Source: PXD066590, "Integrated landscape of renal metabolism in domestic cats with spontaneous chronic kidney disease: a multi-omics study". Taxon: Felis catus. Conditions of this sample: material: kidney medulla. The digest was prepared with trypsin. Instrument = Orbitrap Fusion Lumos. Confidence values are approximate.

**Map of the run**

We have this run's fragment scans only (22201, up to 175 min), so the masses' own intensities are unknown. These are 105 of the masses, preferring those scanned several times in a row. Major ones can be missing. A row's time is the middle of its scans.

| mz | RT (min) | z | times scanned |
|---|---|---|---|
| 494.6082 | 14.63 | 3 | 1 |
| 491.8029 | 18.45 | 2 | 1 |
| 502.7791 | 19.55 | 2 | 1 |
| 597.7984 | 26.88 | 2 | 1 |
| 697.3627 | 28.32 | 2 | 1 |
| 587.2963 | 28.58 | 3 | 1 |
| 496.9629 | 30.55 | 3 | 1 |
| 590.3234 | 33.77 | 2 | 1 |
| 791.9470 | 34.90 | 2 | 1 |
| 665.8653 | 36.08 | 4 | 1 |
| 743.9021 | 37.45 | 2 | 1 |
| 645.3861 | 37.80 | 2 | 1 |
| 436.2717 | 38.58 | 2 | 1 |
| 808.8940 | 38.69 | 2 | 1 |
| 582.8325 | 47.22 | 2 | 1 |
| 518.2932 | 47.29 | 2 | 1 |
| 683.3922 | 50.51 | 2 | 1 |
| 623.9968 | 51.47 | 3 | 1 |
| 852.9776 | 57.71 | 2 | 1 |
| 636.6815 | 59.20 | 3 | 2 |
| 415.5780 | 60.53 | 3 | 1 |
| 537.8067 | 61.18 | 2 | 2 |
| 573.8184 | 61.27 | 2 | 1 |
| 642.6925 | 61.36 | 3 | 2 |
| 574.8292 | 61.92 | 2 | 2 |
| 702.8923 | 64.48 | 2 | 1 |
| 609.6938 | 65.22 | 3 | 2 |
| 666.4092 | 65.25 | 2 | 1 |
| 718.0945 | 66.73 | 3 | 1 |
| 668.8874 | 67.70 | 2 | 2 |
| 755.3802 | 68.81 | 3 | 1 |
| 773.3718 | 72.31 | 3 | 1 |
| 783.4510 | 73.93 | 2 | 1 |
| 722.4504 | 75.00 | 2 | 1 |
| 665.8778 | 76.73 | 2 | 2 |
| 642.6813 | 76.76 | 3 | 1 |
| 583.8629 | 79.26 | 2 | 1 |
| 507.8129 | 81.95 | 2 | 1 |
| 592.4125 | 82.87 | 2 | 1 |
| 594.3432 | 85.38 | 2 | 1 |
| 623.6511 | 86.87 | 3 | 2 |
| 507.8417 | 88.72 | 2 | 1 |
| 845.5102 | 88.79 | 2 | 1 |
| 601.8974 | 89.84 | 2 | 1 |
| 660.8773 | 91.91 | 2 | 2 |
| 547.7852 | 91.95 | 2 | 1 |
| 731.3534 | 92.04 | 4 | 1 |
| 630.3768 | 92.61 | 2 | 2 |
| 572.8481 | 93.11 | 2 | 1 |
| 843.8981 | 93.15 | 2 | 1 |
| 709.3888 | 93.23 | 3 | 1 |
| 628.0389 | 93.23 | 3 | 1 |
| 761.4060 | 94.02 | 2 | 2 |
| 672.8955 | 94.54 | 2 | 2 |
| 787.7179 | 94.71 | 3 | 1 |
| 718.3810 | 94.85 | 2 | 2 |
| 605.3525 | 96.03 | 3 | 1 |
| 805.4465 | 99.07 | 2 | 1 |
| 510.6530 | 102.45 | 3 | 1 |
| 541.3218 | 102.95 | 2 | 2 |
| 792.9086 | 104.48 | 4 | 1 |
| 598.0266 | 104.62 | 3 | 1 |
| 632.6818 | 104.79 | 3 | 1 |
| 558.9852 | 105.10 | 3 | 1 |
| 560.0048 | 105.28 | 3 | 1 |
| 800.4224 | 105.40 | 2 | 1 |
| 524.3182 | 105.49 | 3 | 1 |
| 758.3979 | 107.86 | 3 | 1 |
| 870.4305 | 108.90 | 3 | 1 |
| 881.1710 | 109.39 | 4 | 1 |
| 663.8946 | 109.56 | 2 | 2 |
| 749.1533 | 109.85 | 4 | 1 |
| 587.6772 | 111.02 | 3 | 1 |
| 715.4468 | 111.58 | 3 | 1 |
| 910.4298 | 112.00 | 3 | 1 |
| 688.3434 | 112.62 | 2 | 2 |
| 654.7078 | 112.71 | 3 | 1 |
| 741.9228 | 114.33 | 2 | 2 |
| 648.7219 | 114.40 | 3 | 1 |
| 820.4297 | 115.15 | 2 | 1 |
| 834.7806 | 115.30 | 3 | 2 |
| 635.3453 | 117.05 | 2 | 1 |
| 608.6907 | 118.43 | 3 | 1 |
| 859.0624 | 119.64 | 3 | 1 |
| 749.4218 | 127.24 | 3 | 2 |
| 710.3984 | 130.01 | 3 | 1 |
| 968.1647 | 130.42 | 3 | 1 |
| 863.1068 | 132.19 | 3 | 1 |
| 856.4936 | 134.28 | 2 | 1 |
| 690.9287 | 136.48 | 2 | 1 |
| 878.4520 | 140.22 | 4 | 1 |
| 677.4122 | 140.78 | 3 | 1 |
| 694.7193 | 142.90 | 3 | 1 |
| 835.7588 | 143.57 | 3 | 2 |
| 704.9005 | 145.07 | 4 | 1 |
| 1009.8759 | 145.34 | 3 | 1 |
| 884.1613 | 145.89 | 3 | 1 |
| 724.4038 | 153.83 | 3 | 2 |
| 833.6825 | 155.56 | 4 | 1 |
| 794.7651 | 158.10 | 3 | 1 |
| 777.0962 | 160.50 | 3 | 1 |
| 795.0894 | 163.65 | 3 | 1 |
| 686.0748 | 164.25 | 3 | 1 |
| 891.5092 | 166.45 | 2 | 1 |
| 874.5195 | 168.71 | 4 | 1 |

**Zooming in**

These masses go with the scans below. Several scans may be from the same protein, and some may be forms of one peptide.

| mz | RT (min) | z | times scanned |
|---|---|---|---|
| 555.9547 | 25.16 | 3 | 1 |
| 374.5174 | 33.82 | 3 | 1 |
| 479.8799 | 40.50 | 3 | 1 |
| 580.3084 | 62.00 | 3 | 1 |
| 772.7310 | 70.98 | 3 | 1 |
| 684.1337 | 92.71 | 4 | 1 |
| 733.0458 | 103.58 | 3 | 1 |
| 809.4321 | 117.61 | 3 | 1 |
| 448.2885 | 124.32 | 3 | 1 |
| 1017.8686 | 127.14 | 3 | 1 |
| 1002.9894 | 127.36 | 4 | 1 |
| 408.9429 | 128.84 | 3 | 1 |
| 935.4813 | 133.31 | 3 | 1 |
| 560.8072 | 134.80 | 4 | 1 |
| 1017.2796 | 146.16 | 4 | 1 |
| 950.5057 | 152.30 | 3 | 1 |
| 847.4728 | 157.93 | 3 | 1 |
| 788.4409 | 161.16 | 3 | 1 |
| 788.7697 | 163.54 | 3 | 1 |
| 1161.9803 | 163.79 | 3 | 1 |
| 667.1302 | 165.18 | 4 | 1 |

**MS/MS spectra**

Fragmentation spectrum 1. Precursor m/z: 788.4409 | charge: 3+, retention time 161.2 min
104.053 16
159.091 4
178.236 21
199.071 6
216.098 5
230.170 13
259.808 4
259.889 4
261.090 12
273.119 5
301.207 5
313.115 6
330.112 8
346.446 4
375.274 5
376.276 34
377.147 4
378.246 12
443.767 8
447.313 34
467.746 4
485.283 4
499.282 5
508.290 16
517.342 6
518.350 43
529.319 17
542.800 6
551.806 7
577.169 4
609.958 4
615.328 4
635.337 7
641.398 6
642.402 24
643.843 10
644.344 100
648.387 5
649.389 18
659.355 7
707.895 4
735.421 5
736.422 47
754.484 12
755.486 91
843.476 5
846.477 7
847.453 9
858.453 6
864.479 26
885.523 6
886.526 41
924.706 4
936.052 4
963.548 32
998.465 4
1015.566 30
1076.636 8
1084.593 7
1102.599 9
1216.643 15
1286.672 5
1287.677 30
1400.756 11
Peaks accounted for: 755.486 (b5), 736.422 (y5), 518.350 (y3), 886.526 (b6), 376.276 (y1), 447.313 (y2), 963.548 (y7), 1015.566 (b7), 1287.677 (b10), 864.479 (y6), 642.402 (b4), 649.389 (y4), 529.319 (b3), 104.053 (imm(M)), 1216.643 (b9), 230.170 (intact tag), 261.090 (int(ME)), 1400.756 (b11), 1102.599 (b8), 847.453 (y6-NH3), 1076.636 (y8), 846.477 (y6-H2O), 1084.593 (b8-H2O), 216.098 (int(QS)), 301.207 (b1), 273.119 (int(SNA))
Peptide: (tmt)-ALDLLMESNAIVQSMAAK(tmt), 0.99
Source protein: Aminotransferase class I/classII large domain-containing protein (GCAT, A0ABI8A3Y7)

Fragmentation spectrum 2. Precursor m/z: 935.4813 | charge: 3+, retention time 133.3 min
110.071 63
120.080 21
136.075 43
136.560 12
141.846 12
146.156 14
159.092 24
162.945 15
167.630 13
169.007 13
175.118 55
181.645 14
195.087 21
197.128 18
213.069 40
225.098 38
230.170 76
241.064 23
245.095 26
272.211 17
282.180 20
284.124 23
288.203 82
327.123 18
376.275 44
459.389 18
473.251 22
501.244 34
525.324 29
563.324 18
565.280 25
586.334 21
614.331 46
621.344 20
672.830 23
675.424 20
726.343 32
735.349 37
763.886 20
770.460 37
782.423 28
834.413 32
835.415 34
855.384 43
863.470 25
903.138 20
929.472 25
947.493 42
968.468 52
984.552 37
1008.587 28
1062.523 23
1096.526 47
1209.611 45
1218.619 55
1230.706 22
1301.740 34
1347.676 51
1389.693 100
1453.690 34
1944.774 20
Peaks accounted for: 1389.693 (y12-CH4SO), 110.071 (imm(H)), 175.118 (y1), 968.468 (y8), 1096.526 (y9), 614.331 (b5), 1209.611 (y10), 855.384 (y7), 136.075 (imm(Y)), 1453.690 (y12), 501.244 (b4), 726.343 (y6), 782.423 (b7), 1008.587 (b9), 929.472 (parent-H2O³⁺), 473.251 (a4), 586.334 (a5), 282.180 (int(IPA))
Peptide: LYSHIPALLNTQPM(ox)LQLEYTATDR, 0.85
Source protein: Fatty acid synthase (FASN, A0ABI7YDG3)

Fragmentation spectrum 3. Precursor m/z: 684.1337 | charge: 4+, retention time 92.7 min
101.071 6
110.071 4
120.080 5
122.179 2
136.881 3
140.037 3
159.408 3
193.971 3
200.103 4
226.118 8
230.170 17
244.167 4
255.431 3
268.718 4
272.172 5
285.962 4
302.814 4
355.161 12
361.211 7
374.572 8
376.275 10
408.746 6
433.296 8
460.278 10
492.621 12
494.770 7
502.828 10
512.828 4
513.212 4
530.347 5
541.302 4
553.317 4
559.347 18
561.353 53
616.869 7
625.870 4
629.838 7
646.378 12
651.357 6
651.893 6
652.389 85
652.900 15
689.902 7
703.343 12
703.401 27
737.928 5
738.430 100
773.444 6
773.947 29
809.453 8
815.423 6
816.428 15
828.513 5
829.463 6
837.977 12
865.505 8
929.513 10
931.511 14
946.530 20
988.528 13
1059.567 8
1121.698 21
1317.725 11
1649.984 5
Peaks accounted for: 738.430 (y11²⁺), 561.353 (y8²⁺), 773.947 (y12²⁺), 703.401 (b5), 1121.698 (y8), 559.347 (b3), 230.170 (intact tag), 931.511 (b7), 988.528 (b8), 646.378 (b4), 355.161 (int(PQE)), 837.977 (y13²⁺), 492.621 (y11³⁺), 460.278 (b2), 374.572 (y8³⁺), 226.118 (int(PQ)), 1059.567 (b9), 689.902 (y10²⁺), 616.869 (y9-H2O²⁺), 361.211 (b1), 829.463 (y13-NH3²⁺), 101.071 (imm(Q)), 272.172 (y2), 200.103 (int(AQ)), 625.870 (y9²⁺), 512.828 (y7²⁺)
Peptide: (tmt)-MVVSGLDGAQAPQEPPK(tmt)QGLPR, 0.99
Source protein: Fatty acid synthase (FASN, A0ABI7YDG3)

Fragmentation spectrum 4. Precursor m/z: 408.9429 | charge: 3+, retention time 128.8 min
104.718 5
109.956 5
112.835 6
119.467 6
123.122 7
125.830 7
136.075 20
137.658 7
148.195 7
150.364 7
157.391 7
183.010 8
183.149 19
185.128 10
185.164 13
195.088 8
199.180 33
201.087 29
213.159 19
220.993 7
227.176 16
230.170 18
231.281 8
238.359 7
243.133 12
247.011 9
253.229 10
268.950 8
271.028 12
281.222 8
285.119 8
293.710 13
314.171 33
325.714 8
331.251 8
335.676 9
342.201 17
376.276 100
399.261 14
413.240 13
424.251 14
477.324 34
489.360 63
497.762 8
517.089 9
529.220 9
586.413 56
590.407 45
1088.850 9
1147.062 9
Peaks accounted for: 376.276 (y1), 489.360 (y2), 586.413 (y3), 314.171 (int(LEA)), 213.159 (b2), 230.170 (intact tag), 342.201 (b3), 413.240 (b4), 293.710 (y3²⁺), 185.164 (a2)
Peptide: VLEALLPLK(tmt), 0.99
Source protein: Fatty acid synthase (FASN, A0ABI7YDG3)

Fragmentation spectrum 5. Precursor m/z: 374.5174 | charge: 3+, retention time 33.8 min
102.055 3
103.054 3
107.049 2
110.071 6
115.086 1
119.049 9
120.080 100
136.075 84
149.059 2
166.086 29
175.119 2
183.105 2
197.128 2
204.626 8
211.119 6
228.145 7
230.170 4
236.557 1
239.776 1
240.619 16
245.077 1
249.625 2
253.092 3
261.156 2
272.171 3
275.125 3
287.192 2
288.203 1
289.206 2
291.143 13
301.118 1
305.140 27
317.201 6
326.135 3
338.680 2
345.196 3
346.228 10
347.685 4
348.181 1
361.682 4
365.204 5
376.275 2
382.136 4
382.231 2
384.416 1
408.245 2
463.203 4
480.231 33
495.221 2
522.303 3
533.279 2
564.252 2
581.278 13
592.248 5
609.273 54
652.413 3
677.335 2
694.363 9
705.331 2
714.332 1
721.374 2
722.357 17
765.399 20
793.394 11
Peaks accounted for: 120.080 (imm(F)), 136.075 (imm(Y)), 609.273 (b5), 480.231 (b4), 166.086 (y1), 305.140 (b5²⁺), 765.399 (a7), 722.357 (b6), 240.619 (b4²⁺), 581.278 (a5), 793.394 (b7), 694.363 (a6), 228.145 (b2), 211.119 (b2-NH3), 110.071 (imm(H)), 365.204 (b3), 592.248 (b5-NH3), 463.203 (b4-NH3), 361.682 (b6²⁺), 382.136 (int(HDE)), 253.092 (int(HD)), 102.055 (imm(E)), 705.331 (b6-NH3), 495.221 (int(HDEL)), 183.105 (b3²⁺), 348.181 (b3-NH3), 245.077 (int(DE))
Peptide: ARHDELAYF, 0.99
Source protein: Cystatin domain-containing protein (A0ABI7ZNN2)

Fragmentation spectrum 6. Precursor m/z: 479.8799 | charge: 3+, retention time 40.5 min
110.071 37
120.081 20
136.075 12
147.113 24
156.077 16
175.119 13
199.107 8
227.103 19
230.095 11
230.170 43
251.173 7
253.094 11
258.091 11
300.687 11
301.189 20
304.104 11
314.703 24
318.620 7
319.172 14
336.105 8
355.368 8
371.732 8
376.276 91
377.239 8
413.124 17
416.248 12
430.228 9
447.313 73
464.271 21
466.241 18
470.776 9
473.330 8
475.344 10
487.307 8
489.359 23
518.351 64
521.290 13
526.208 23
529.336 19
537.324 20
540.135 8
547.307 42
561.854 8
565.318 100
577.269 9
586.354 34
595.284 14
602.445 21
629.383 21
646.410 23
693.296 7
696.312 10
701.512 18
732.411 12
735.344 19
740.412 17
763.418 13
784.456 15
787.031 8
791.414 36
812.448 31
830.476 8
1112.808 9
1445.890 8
Peaks accounted for: 110.071 (imm(H)), 526.208 (b4), 120.081 (imm(F)), 735.344 (y7-CH4SO), 466.241 (y4), 413.124 (b3), 319.172 (y3), 595.284 (y5), 175.119 (y1), 253.094 (b2), 696.312 (b6), 577.269 (y5-H2O)
Peptide: HDC(cam)LLGM(ox)EFSGR, 0.90
Source protein: Fatty acid synthase (FASN, A0ABI7YDG3)

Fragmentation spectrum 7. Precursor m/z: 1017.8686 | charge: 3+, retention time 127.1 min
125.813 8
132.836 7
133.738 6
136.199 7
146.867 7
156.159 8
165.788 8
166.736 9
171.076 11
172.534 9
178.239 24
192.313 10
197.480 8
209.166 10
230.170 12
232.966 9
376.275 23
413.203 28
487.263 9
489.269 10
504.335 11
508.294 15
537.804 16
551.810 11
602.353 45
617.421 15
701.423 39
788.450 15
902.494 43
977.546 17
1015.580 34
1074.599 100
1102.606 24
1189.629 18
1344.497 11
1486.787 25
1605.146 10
Peaks accounted for: 1074.599 (y8), 602.353 (b3), 902.494 (b6), 701.423 (b4), 1015.580 (b7), 413.203 (int(PSLD)), 1486.787 (y12), 1102.606 (b8), 376.275 (y1), 977.546 (y7), 537.804 (y8²⁺), 788.450 (b5), 617.421 (y3), 230.170 (intact tag), 504.335 (y2), 489.269 (b2)
Peptide: (tmt)-C(cam)VLVSNLSSTSSTPSLDPGSSELQK(tmt), 0.99
Source protein: Fatty acid synthase (FASN, A0ABI7YDG3)

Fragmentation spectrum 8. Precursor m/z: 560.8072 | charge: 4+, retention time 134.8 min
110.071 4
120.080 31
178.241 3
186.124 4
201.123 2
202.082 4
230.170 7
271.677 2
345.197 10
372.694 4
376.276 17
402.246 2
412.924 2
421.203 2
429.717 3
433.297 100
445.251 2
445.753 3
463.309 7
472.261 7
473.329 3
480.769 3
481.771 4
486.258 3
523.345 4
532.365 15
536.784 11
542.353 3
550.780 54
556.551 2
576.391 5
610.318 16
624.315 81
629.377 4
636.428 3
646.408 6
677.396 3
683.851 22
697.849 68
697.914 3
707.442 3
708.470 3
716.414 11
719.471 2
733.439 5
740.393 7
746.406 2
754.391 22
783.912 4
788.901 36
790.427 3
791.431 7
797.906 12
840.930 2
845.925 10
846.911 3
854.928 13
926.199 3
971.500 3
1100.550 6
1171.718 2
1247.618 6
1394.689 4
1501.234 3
Peaks accounted for: 433.297 (y2), 624.315 (b8²⁺), 697.849 (b9²⁺), 550.780 (b7²⁺), 788.901 (b11-H2O²⁺), 120.080 (imm(F)), 754.391 (b10²⁺), 376.276 (y1), 532.365 (y3), 854.928 (b12²⁺), 797.906 (b11²⁺), 716.414 (y5-NH3), 345.197 (b1), 845.925 (b12-H2O²⁺), 230.170 (intact tag), 1247.618 (b8), 646.408 (y4), 1100.550 (b7), 733.439 (y5), 629.377 (y4-NH3), 1394.689 (b9), 372.694 (b4²⁺), 202.082 (int(SN)), 429.717 (b5²⁺), 486.258 (b6²⁺), 556.551 (parent-NH3⁴⁺), 421.203 (b5-NH3²⁺), 201.123 (int(LS))
Peptide: (tmt)-DQRDNLEFFLSNVGK(tmt), 0.99
Source protein: Fatty acid synthase (FASN, A0ABI7YDG3)

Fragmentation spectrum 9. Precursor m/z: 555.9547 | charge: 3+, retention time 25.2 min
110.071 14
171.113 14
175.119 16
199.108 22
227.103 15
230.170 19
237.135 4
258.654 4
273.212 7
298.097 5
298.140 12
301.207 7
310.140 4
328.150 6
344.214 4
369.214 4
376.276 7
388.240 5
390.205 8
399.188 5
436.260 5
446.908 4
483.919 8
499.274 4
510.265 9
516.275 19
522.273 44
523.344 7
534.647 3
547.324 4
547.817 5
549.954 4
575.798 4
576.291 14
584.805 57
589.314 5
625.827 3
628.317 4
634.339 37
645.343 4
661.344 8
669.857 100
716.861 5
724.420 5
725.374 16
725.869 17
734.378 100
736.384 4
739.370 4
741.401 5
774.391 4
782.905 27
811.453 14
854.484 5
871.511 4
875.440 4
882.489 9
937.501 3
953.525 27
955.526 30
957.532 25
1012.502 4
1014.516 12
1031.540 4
Peaks accounted for: 734.378 (y12²⁺), 669.857 (y11²⁺), 584.805 (y9²⁺), 522.273 (y13³⁺), 634.339 (y10²⁺), 782.905 (y13²⁺), 199.108 (b2), 516.275 (y8²⁺), 725.869 (y12-NH3²⁺), 175.119 (y1), 725.374 (y12-H2O²⁺), 227.103 (int(PE)), 110.071 (imm(H)), 171.113 (a2), 576.291 (y9-NH3²⁺), 298.140 (int(PEA)), 1014.516 (y8-NH3), 661.344 (y11-NH3²⁺), 328.150 (b3), 854.484 (y7-NH3), 388.240 (y3), 298.097 (int(HC(cam))), 741.401 (y6-NH3), 436.260 (y7²⁺), 399.188 (b4), 628.317 (y5-NH3), 774.391 (y13-NH3²⁺), 499.274 (y4-NH3), 446.908 (y11³⁺), 258.654 (y4²⁺), 1031.540 (y8), 310.140 (b3-H2O), 645.343 (y5), 575.798 (y9-H2O²⁺), 237.135 (int(VH)), 549.954 (parent-H2O³⁺), 871.511 (y7), 625.827 (y10-NH3²⁺)
Peptide: TPEAVHC(cam)LLEQGRR, 0.99
Source protein: Fatty acid synthase (FASN, A0ABI7YDG3)

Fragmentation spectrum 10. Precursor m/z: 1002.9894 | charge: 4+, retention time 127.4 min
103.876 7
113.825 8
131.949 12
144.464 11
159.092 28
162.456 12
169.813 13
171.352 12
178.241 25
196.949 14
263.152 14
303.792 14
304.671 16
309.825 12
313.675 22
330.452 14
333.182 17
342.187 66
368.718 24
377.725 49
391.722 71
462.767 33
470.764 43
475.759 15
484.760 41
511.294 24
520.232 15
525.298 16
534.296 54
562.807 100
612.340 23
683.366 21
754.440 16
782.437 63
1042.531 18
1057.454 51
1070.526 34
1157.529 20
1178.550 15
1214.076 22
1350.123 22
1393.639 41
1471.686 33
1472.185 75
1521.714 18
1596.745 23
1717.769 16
Peaks accounted for: 562.807 (b9²⁺), 1472.185 (y28²⁺ M+1), 391.722 (b6²⁺), 342.187 (b5²⁺), 782.437 (b6), 534.296 (b8²⁺), 1057.454 (y9), 484.760 (b7²⁺), 1393.639 (y26²⁺), 1471.686 (y28²⁺), 159.092 (imm(W)), 1596.745 (y14), 612.340 (b10²⁺), 313.675 (b4²⁺), 1350.123 (y25²⁺), 683.366 (b5), 333.182 (b5-H2O²⁺), 754.440 (a6), 304.671 (b4-H2O²⁺), 525.298 (b3), 475.759 (b7-H2O²⁺), 520.232 (y4), 263.152 (b3²⁺)
Peptide: (tmt)-GTHTGVWVGVSGSEASEALSRDPETLVGYSMVGC(cam)QR, 0.90
Source protein: Fatty acid synthase (FASN, A0ABI7YDG3)

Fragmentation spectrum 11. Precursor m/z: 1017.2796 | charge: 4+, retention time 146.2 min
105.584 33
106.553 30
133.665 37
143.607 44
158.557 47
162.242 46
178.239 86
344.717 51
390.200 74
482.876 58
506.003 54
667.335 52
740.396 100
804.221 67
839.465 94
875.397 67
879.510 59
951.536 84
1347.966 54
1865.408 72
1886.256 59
Peaks accounted for: 740.396 (b5), 839.465 (b6), 951.536 (y16²⁺), 390.200 (b1), 875.397 (b14²⁺), 879.510 (y14²⁺)
Peptide: (tmt)-C(cam)PPGVVPAC(cam)HNSEDTVTISGPQAEVAAFVAELK(tmt)R at M+1, 0.60
Source protein: Fatty acid synthase (FASN, A0ABI7YDG3), if the peptide is right

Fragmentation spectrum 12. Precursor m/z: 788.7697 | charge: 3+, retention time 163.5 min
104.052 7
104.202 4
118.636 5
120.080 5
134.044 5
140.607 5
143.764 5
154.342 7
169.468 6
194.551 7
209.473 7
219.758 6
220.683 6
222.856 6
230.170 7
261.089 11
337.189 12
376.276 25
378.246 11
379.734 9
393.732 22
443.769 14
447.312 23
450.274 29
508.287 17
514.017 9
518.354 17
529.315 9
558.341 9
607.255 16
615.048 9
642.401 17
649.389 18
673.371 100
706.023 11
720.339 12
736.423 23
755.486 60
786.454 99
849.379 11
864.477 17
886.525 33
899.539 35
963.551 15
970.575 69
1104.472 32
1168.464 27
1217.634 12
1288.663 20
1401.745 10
Against scan 1, this peptide measures about 0.99 Da heavier. Recurring here: that scan's b6, y1, y2, y3, y4, y5, y6 and y7. Moved by the same mass: that scan's b9 to 1217.634, b10 to 1288.663, b11 to 1401.745.
Peaks accounted for: 755.486 (b5), 886.525 (b6), 376.276 (y1), 447.312 (y2), 736.423 (y5), 1288.663 (b10), 649.389 (y4), 642.401 (b4), 864.477 (y6), 518.354 (y3), 963.551 (y7), 1217.634 (b9), 1401.745 (b11), 529.315 (b3), 104.052 (imm(M)), 230.170 (intact tag)
Peptide: (tmt)-ALDLLMESN(deam)AIVQSMAAK(tmt), 0.98
Source protein: Aminotransferase class I/classII large domain-containing protein (GCAT, A0ABI8A3Y7)

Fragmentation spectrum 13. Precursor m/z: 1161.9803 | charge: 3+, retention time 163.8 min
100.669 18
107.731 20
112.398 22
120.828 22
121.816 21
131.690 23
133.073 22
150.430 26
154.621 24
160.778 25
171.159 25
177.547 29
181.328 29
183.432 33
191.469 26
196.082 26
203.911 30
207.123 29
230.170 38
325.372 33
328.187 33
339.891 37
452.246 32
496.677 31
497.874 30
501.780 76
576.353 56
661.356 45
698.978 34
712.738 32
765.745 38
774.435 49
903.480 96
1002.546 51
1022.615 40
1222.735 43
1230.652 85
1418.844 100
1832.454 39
Peaks accounted for: 1418.844 (y11), 903.480 (b6), 1230.652 (b9), 576.353 (y3), 1002.546 (b7), 774.435 (b5), 661.356 (b4), 1222.735 (y9), 1022.615 (y7), 230.170 (intact tag), 328.187 (int(VLD))
Peptide: (tmt)-IASC(cam)LEVLDVFLNQPHPVLSSFVLAEK(tmt), 0.90
Source protein: Fatty acid synthase (FASN, A0ABI7YDG3)

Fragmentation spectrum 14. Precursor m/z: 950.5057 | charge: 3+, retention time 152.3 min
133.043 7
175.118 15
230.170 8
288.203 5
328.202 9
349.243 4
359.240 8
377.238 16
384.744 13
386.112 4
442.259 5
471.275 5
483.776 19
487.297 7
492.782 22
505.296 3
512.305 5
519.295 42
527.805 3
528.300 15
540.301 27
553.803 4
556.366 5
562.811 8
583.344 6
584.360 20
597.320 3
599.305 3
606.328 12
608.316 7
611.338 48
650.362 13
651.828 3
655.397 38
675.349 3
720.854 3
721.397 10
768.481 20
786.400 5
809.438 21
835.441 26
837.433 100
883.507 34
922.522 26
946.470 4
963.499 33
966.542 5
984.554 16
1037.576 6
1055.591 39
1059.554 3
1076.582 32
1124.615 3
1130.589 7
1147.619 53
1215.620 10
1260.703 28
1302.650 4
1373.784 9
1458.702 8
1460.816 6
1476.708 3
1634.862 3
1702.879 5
Peaks accounted for: 1147.619 (y10), 1055.591 (b9), 655.397 (b5), 883.507 (b7), 963.499 (y8), 1076.582 (y9), 1260.703 (y11), 835.441 (y7), 809.438 (y15-NH3²⁺), 584.360 (b4), 768.481 (b6), 984.554 (b8), 175.118 (y1), 650.362 (y5), 1215.620 (b10), 721.397 (y6), 1373.784 (y12), 1458.702 (b13-H2O), 359.240 (y3), 230.170 (intact tag), 487.297 (y4), 1130.589 (y10-NH3), 133.043 (imm(C(cam))), 1460.816 (y13), 1037.576 (b9-H2O), 288.203 (y2), 556.366 (a4), 966.542 (b8-H2O), 1702.879 (b15), 471.275 (b3), 946.470 (y8-NH3), 1302.650 (b11), 597.320 (int(PSIALD)), 1059.554 (y9-NH3), 1476.708 (b13)
Peptide: (tmt)-GPSIALDTAC(cam)SSSLLALQNAYQAIR, 0.99
Source protein: Fatty acid synthase (FASN, A0ABI7YDG3)

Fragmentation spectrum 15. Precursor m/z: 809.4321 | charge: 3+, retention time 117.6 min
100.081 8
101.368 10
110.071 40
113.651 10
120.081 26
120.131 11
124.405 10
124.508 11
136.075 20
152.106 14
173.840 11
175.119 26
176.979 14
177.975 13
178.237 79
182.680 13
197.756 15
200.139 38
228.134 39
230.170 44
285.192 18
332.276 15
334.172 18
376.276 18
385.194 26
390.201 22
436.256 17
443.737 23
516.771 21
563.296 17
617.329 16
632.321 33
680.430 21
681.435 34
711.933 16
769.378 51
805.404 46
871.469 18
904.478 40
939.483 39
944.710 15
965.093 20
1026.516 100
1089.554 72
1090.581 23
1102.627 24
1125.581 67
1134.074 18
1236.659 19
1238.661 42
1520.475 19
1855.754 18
Peaks accounted for: 1026.516 (y10), 1089.554 (b9), 1125.581 (y11), 769.378 (y7), 805.404 (b5), 230.170 (intact tag), 1238.661 (y12), 110.071 (imm(H)), 904.478 (b6), 939.483 (y9), 228.134 (int(LN)), 200.139 (int(LN-CO)), 632.321 (y6), 175.119 (y1), 385.194 (y7²⁺), 390.201 (b1), 563.296 (y11²⁺), 617.329 (b3)
Peptide: (tmt)-C(cam)LNSTVAGGVLVSGLHASMAPR, 0.99
Source protein: Fatty acid synthase (FASN, A0ABI7YDG3)

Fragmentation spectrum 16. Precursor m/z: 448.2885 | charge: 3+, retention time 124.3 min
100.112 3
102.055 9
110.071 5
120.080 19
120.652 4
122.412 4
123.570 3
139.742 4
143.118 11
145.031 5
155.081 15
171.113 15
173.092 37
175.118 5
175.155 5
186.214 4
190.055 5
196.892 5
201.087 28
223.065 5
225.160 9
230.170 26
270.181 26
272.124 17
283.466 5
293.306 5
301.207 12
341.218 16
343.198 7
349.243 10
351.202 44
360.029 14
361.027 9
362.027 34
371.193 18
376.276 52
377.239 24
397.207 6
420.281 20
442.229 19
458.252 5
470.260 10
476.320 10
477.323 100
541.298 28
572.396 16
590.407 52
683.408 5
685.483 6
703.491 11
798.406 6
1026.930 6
Peaks accounted for: 477.323 (y2), 376.276 (y1), 590.407 (y3), 173.092 (a2), 541.298 (b6), 201.087 (b2), 270.181 (int(AVV)), 230.170 (intact tag), 371.193 (b4), 272.124 (b3), 572.396 (y3-H2O), 341.218 (int(AVVA)), 171.113 (int(AV)), 143.118 (int(AV-CO)), 703.491 (y4), 470.260 (b5), 102.055 (imm(E)), 343.198 (a4), 685.483 (y4-H2O)
Peptide: AEAVVAVLLTK(tmt), 0.99
Source protein: Fatty acid synthase (FASN, A0ABI7YDG3)

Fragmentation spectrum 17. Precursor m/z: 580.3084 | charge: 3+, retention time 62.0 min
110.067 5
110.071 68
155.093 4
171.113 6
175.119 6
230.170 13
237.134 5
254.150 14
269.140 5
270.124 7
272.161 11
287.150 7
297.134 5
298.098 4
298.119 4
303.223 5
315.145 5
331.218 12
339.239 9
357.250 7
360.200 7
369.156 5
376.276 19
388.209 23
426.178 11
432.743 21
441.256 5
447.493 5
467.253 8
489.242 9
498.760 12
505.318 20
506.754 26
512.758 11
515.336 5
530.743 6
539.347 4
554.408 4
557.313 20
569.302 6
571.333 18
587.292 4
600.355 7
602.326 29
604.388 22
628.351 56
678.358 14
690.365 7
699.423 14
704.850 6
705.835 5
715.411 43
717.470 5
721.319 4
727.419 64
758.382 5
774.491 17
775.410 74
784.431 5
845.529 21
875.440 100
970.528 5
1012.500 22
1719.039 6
Peaks accounted for: 875.440 (y7), 110.071 (imm(H)), 727.419 (b5), 628.351 (b4), 715.411 (y6), 602.326 (y5), 506.754 (y8²⁺), 1012.500 (y8), 432.743 (b6²⁺), 557.313 (b3), 699.423 (a5), 230.170 (intact tag), 331.218 (b1), 512.758 (b7²⁺), 489.242 (y4), 360.200 (y3), 600.355 (a4), 690.365 (b10²⁺), 704.850 (y12²⁺), 569.302 (b8²⁺), 175.119 (y1), 171.113 (int(AV)), 237.134 (int(VH)), 303.223 (a1), 298.098 (int(HC(cam)))
Peptide: (tmt)-TPEAVHC(cam)LLEQGR, 0.99
Source protein: Fatty acid synthase (FASN, A0ABI7YDG3)

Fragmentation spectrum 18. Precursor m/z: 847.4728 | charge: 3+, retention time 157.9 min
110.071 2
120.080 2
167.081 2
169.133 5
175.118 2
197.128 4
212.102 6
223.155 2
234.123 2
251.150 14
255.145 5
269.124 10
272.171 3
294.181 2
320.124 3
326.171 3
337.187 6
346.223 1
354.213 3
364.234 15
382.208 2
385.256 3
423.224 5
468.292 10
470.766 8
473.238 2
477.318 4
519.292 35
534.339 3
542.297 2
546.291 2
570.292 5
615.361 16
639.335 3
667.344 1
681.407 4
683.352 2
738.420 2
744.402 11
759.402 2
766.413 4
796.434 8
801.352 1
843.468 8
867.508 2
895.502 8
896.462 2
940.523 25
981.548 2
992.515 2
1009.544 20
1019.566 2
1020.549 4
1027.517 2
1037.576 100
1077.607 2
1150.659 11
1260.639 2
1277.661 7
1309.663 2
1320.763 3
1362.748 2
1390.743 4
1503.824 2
Peaks accounted for: 1037.576 (y9), 519.292 (y9²⁺), 940.523 (y8), 1009.544 (b9), 615.361 (y5), 364.234 (b3), 251.150 (b2), 744.402 (y6), 1150.659 (y10), 468.292 (y4), 269.124 (int(PNG)), 796.434 (b7), 470.766 (y8²⁺), 895.502 (b8), 843.468 (y7), 1277.661 (b12), 212.102 (int(NP)), 423.224 (int(PPVE)), 169.133 (int(PV-CO)), 570.292 (int(PPVEF)), 255.145 (y2-NH3), 1390.743 (b13), 1020.549 (y9-NH3), 477.318 (b4), 197.128 (int(PV)), 681.407 (b6), 272.171 (y2), 326.171 (int(PVE)), 639.335 (b12²⁺), 354.213 (y3-NH3), 1320.763 (y12), 534.339 (b5), 320.124 (int(GFD)), 382.208 (int(PNGL)), 223.155 (a2), 867.508 (a8), 294.181 (int(PPV)), 1019.566 (y9-H2O), 110.071 (imm(H)), 992.515 (b9-NH3), 1503.824 (b14), 473.238 (int(PVEF)), 120.080 (imm(F)), 981.548 (a9), 175.118 (y1), 1362.748 (a13), 1260.639 (b12-NH3), 667.344 (int(PPVEFP)), 346.223 (b3-H2O)
Peptide: LHLLGFDVNPNGLLPPVEFPVPR, 0.99
Source protein: Fatty acid synthase (FASN, A0ABI7YDG3)

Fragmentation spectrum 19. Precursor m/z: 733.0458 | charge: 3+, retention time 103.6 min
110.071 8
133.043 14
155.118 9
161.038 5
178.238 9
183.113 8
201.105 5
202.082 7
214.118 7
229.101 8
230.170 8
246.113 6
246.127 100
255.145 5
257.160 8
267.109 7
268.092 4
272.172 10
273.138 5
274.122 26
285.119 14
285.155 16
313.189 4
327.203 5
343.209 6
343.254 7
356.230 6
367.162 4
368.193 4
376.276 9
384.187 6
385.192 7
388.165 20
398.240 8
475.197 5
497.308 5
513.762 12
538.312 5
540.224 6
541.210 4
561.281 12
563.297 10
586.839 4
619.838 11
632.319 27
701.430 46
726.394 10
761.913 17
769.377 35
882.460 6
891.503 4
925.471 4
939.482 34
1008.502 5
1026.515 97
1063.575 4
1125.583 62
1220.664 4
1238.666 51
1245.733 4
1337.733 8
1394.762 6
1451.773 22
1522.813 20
Against scan 15, this peptide measures about 229.16 Da lighter. Recurring here: that scan's y6, y7, y7²⁺, y9, y10, y11, y11²⁺ and y12. Moved by the same mass: that scan's b3 to 388.165.
Peaks accounted for: 246.127 (a2), 1026.515 (y10), 1125.583 (y11), 1238.666 (y12), 769.377 (y7), 939.482 (y9), 632.319 (y6), 274.122 (b2), 1451.773 (y15), 388.165 (b3), 1522.813 (y16), 761.913 (y16²⁺), 285.155 (int(VAGG)), 133.043 (a1), 561.281 (y5), 513.762 (y10²⁺), 619.838 (y12²⁺), 563.297 (y11²⁺), 726.394 (y15²⁺), 272.172 (y2), 110.071 (imm(H)), 1337.733 (y13), 202.082 (int(NS)), 214.118 (int(GGV)), 385.192 (y7²⁺), 343.209 (y3), 1394.762 (y14), 882.460 (y8), 255.145 (y2-NH3), 475.197 (b4), 327.203 (int(GGVL)), 1008.502 (y10-H2O), 1220.664 (y12-H2O)
Peptide: C(cam)LNSTVAGGVLVSGLHASMAPR, 0.99
Source protein: Fatty acid synthase (FASN, A0ABI7YDG3)

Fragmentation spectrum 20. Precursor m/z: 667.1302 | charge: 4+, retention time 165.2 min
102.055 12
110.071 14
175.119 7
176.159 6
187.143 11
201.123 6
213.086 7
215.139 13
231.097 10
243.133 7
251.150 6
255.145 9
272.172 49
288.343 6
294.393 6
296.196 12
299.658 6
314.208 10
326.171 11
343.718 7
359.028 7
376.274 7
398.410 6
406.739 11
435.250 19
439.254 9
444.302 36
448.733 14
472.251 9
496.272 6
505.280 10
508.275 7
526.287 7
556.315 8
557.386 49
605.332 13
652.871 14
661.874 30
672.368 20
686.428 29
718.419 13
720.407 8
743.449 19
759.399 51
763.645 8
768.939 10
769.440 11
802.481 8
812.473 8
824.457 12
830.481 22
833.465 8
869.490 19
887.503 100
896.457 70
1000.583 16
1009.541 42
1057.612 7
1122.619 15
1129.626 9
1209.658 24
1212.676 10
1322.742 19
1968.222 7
Peaks accounted for: 887.503 (b7), 896.457 (y8), 759.399 (y7), 557.386 (b3), 272.172 (y2), 1009.541 (y9), 444.302 (b2), 661.874 (y12²⁺), 686.428 (b4), 1209.658 (y11), 830.481 (b6), 672.368 (y6), 1322.742 (y12), 743.449 (b5), 869.490 (b7-H2O), 1000.583 (b8), 1122.619 (y10), 652.871 (y12-H2O²⁺), 448.733 (y8²⁺), 110.071 (imm(H)), 215.139 (int(TI)), 718.419 (y13²⁺), 605.332 (y11²⁺), 824.457 (y15-H2O²⁺), 102.055 (imm(E)), 296.196 (int(ILS-H2O)), 187.143 (int(TI-CO)), 769.440 (y14²⁺ M+1), 505.280 (y9²⁺), 768.939 (y14²⁺), 314.208 (int(ILS)), 231.097 (int(ET)), 1212.676 (b10-H2O), 255.145 (y2-NH3), 1129.626 (b9), 472.251 (y4), 833.465 (y15²⁺), 812.473 (b6-H2O), 802.481 (a6), 175.119 (y1), 243.133 (int(LE)), 213.086 (int(ET-H2O)), 251.150 (int(IH)), 496.272 (y9-H2O²⁺), 201.123 (int(LS))
Peptide: (tmt)-TLLEGSGLETILSIIHSSLAEPR, 0.99
Source protein: Fatty acid synthase (FASN, A0ABI7YDG3)

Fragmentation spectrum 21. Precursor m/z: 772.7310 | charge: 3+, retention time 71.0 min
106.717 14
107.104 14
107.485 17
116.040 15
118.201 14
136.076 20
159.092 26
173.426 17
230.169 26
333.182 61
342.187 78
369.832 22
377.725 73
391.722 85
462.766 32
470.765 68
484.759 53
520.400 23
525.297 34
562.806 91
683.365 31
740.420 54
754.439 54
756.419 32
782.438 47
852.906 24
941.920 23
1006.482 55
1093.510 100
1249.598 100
Relative to scan 10, this peptide measures about 1692.76 Da lighter. Shared peaks include scan 10's b3, b5, b5²⁺, b6, b6²⁺, b7²⁺ and b9²⁺.
Peaks accounted for: 1093.510 (y11), 1249.598 (y13), 562.806 (b9²⁺), 391.722 (b6²⁺), 342.187 (b5²⁺), 333.182 (b5-H2O²⁺), 1006.482 (y10), 754.439 (a6), 484.759 (b7²⁺), 782.438 (b6), 525.297 (b3), 683.365 (b5), 230.169 (intact tag), 159.092 (imm(W))
Peptide: (tmt)-GTHTGVWVGVSGSEASEALSR, 0.90
Source protein: Fatty acid synthase (FASN, A0ABI7YDG3)

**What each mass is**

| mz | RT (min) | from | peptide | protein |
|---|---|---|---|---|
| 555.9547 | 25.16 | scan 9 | TPEAVHC(cam)LLEQGRR | FASN |
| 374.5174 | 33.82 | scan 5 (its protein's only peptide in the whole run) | ARHDELAYF | Cystatin domain-containing protein (A0ABI7ZNN2) (rests on one peptide) |
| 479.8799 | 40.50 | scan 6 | HDC(cam)LLGM(ox)EFSGR | FASN |
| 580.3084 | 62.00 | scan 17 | (tmt)-TPEAVHC(cam)LLEQGR | FASN |
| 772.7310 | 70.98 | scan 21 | (tmt)-GTHTGVWVGVSGSEASEALSR | FASN |
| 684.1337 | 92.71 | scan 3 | (tmt)-MVVSGLDGAQAPQEPPK(tmt)QGLPR | FASN |
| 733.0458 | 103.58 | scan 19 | C(cam)LNSTVAGGVLVSGLHASMAPR | FASN |
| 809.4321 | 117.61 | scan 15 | (tmt)-C(cam)LNSTVAGGVLVSGLHASMAPR | FASN |
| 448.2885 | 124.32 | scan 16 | AEAVVAVLLTK(tmt) | FASN |
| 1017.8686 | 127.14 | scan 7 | (tmt)-C(cam)VLVSNLSSTSSTPSLDPGSSELQK(tmt) | FASN |
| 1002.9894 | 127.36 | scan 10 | (tmt)-GTHTGVWVGVSGSEASEALSRDPETLVGYSMVGC(cam)QR | FASN |
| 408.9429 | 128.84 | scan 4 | VLEALLPLK(tmt) | FASN |
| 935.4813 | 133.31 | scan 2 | LYSHIPALLNTQPM(ox)LQLEYTATDR | FASN |
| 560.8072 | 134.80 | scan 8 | (tmt)-DQRDNLEFFLSNVGK(tmt) | FASN |
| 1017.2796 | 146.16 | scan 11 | (tmt)-C(cam)PPGVVPAC(cam)HNSEDTVTISGPQAEVAAFVAELK(tmt)R at M+1 (uncertain) | FASN, if the peptide is right |
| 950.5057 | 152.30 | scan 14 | (tmt)-GPSIALDTAC(cam)SSSLLALQNAYQAIR | FASN |
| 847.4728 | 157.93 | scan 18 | LHLLGFDVNPNGLLPPVEFPVPR | FASN |
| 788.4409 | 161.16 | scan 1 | (tmt)-ALDLLMESNAIVQSMAAK(tmt) | GCAT |
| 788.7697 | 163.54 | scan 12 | (tmt)-ALDLLMESN(deam)AIVQSMAAK(tmt) | GCAT |
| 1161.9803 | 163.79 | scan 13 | (tmt)-IASC(cam)LEVLDVFLNQPHPVLSSFVLAEK(tmt) | FASN |
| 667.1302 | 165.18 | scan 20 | (tmt)-TLLEGSGLETILSIIHSSLAEPR | FASN |

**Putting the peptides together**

- Scans 2, 3, 4, 6, 7, 8, 9, 10, 13, 14, 15, 16, 17, 18, 19, 20 and 21: 16 peptides of Fatty acid synthase (FASN, A0ABI7YDG3). These scans cover residues 255-290, 305-329, 378-388, 583-596, 941-978, 1238-1259, 1314-1335, 1407-1430, 1626-1650, 1750-1761, 2243-2269, 2540-2548 and 2640-2662 of its 2668 residues. Scan 11 may belong here too.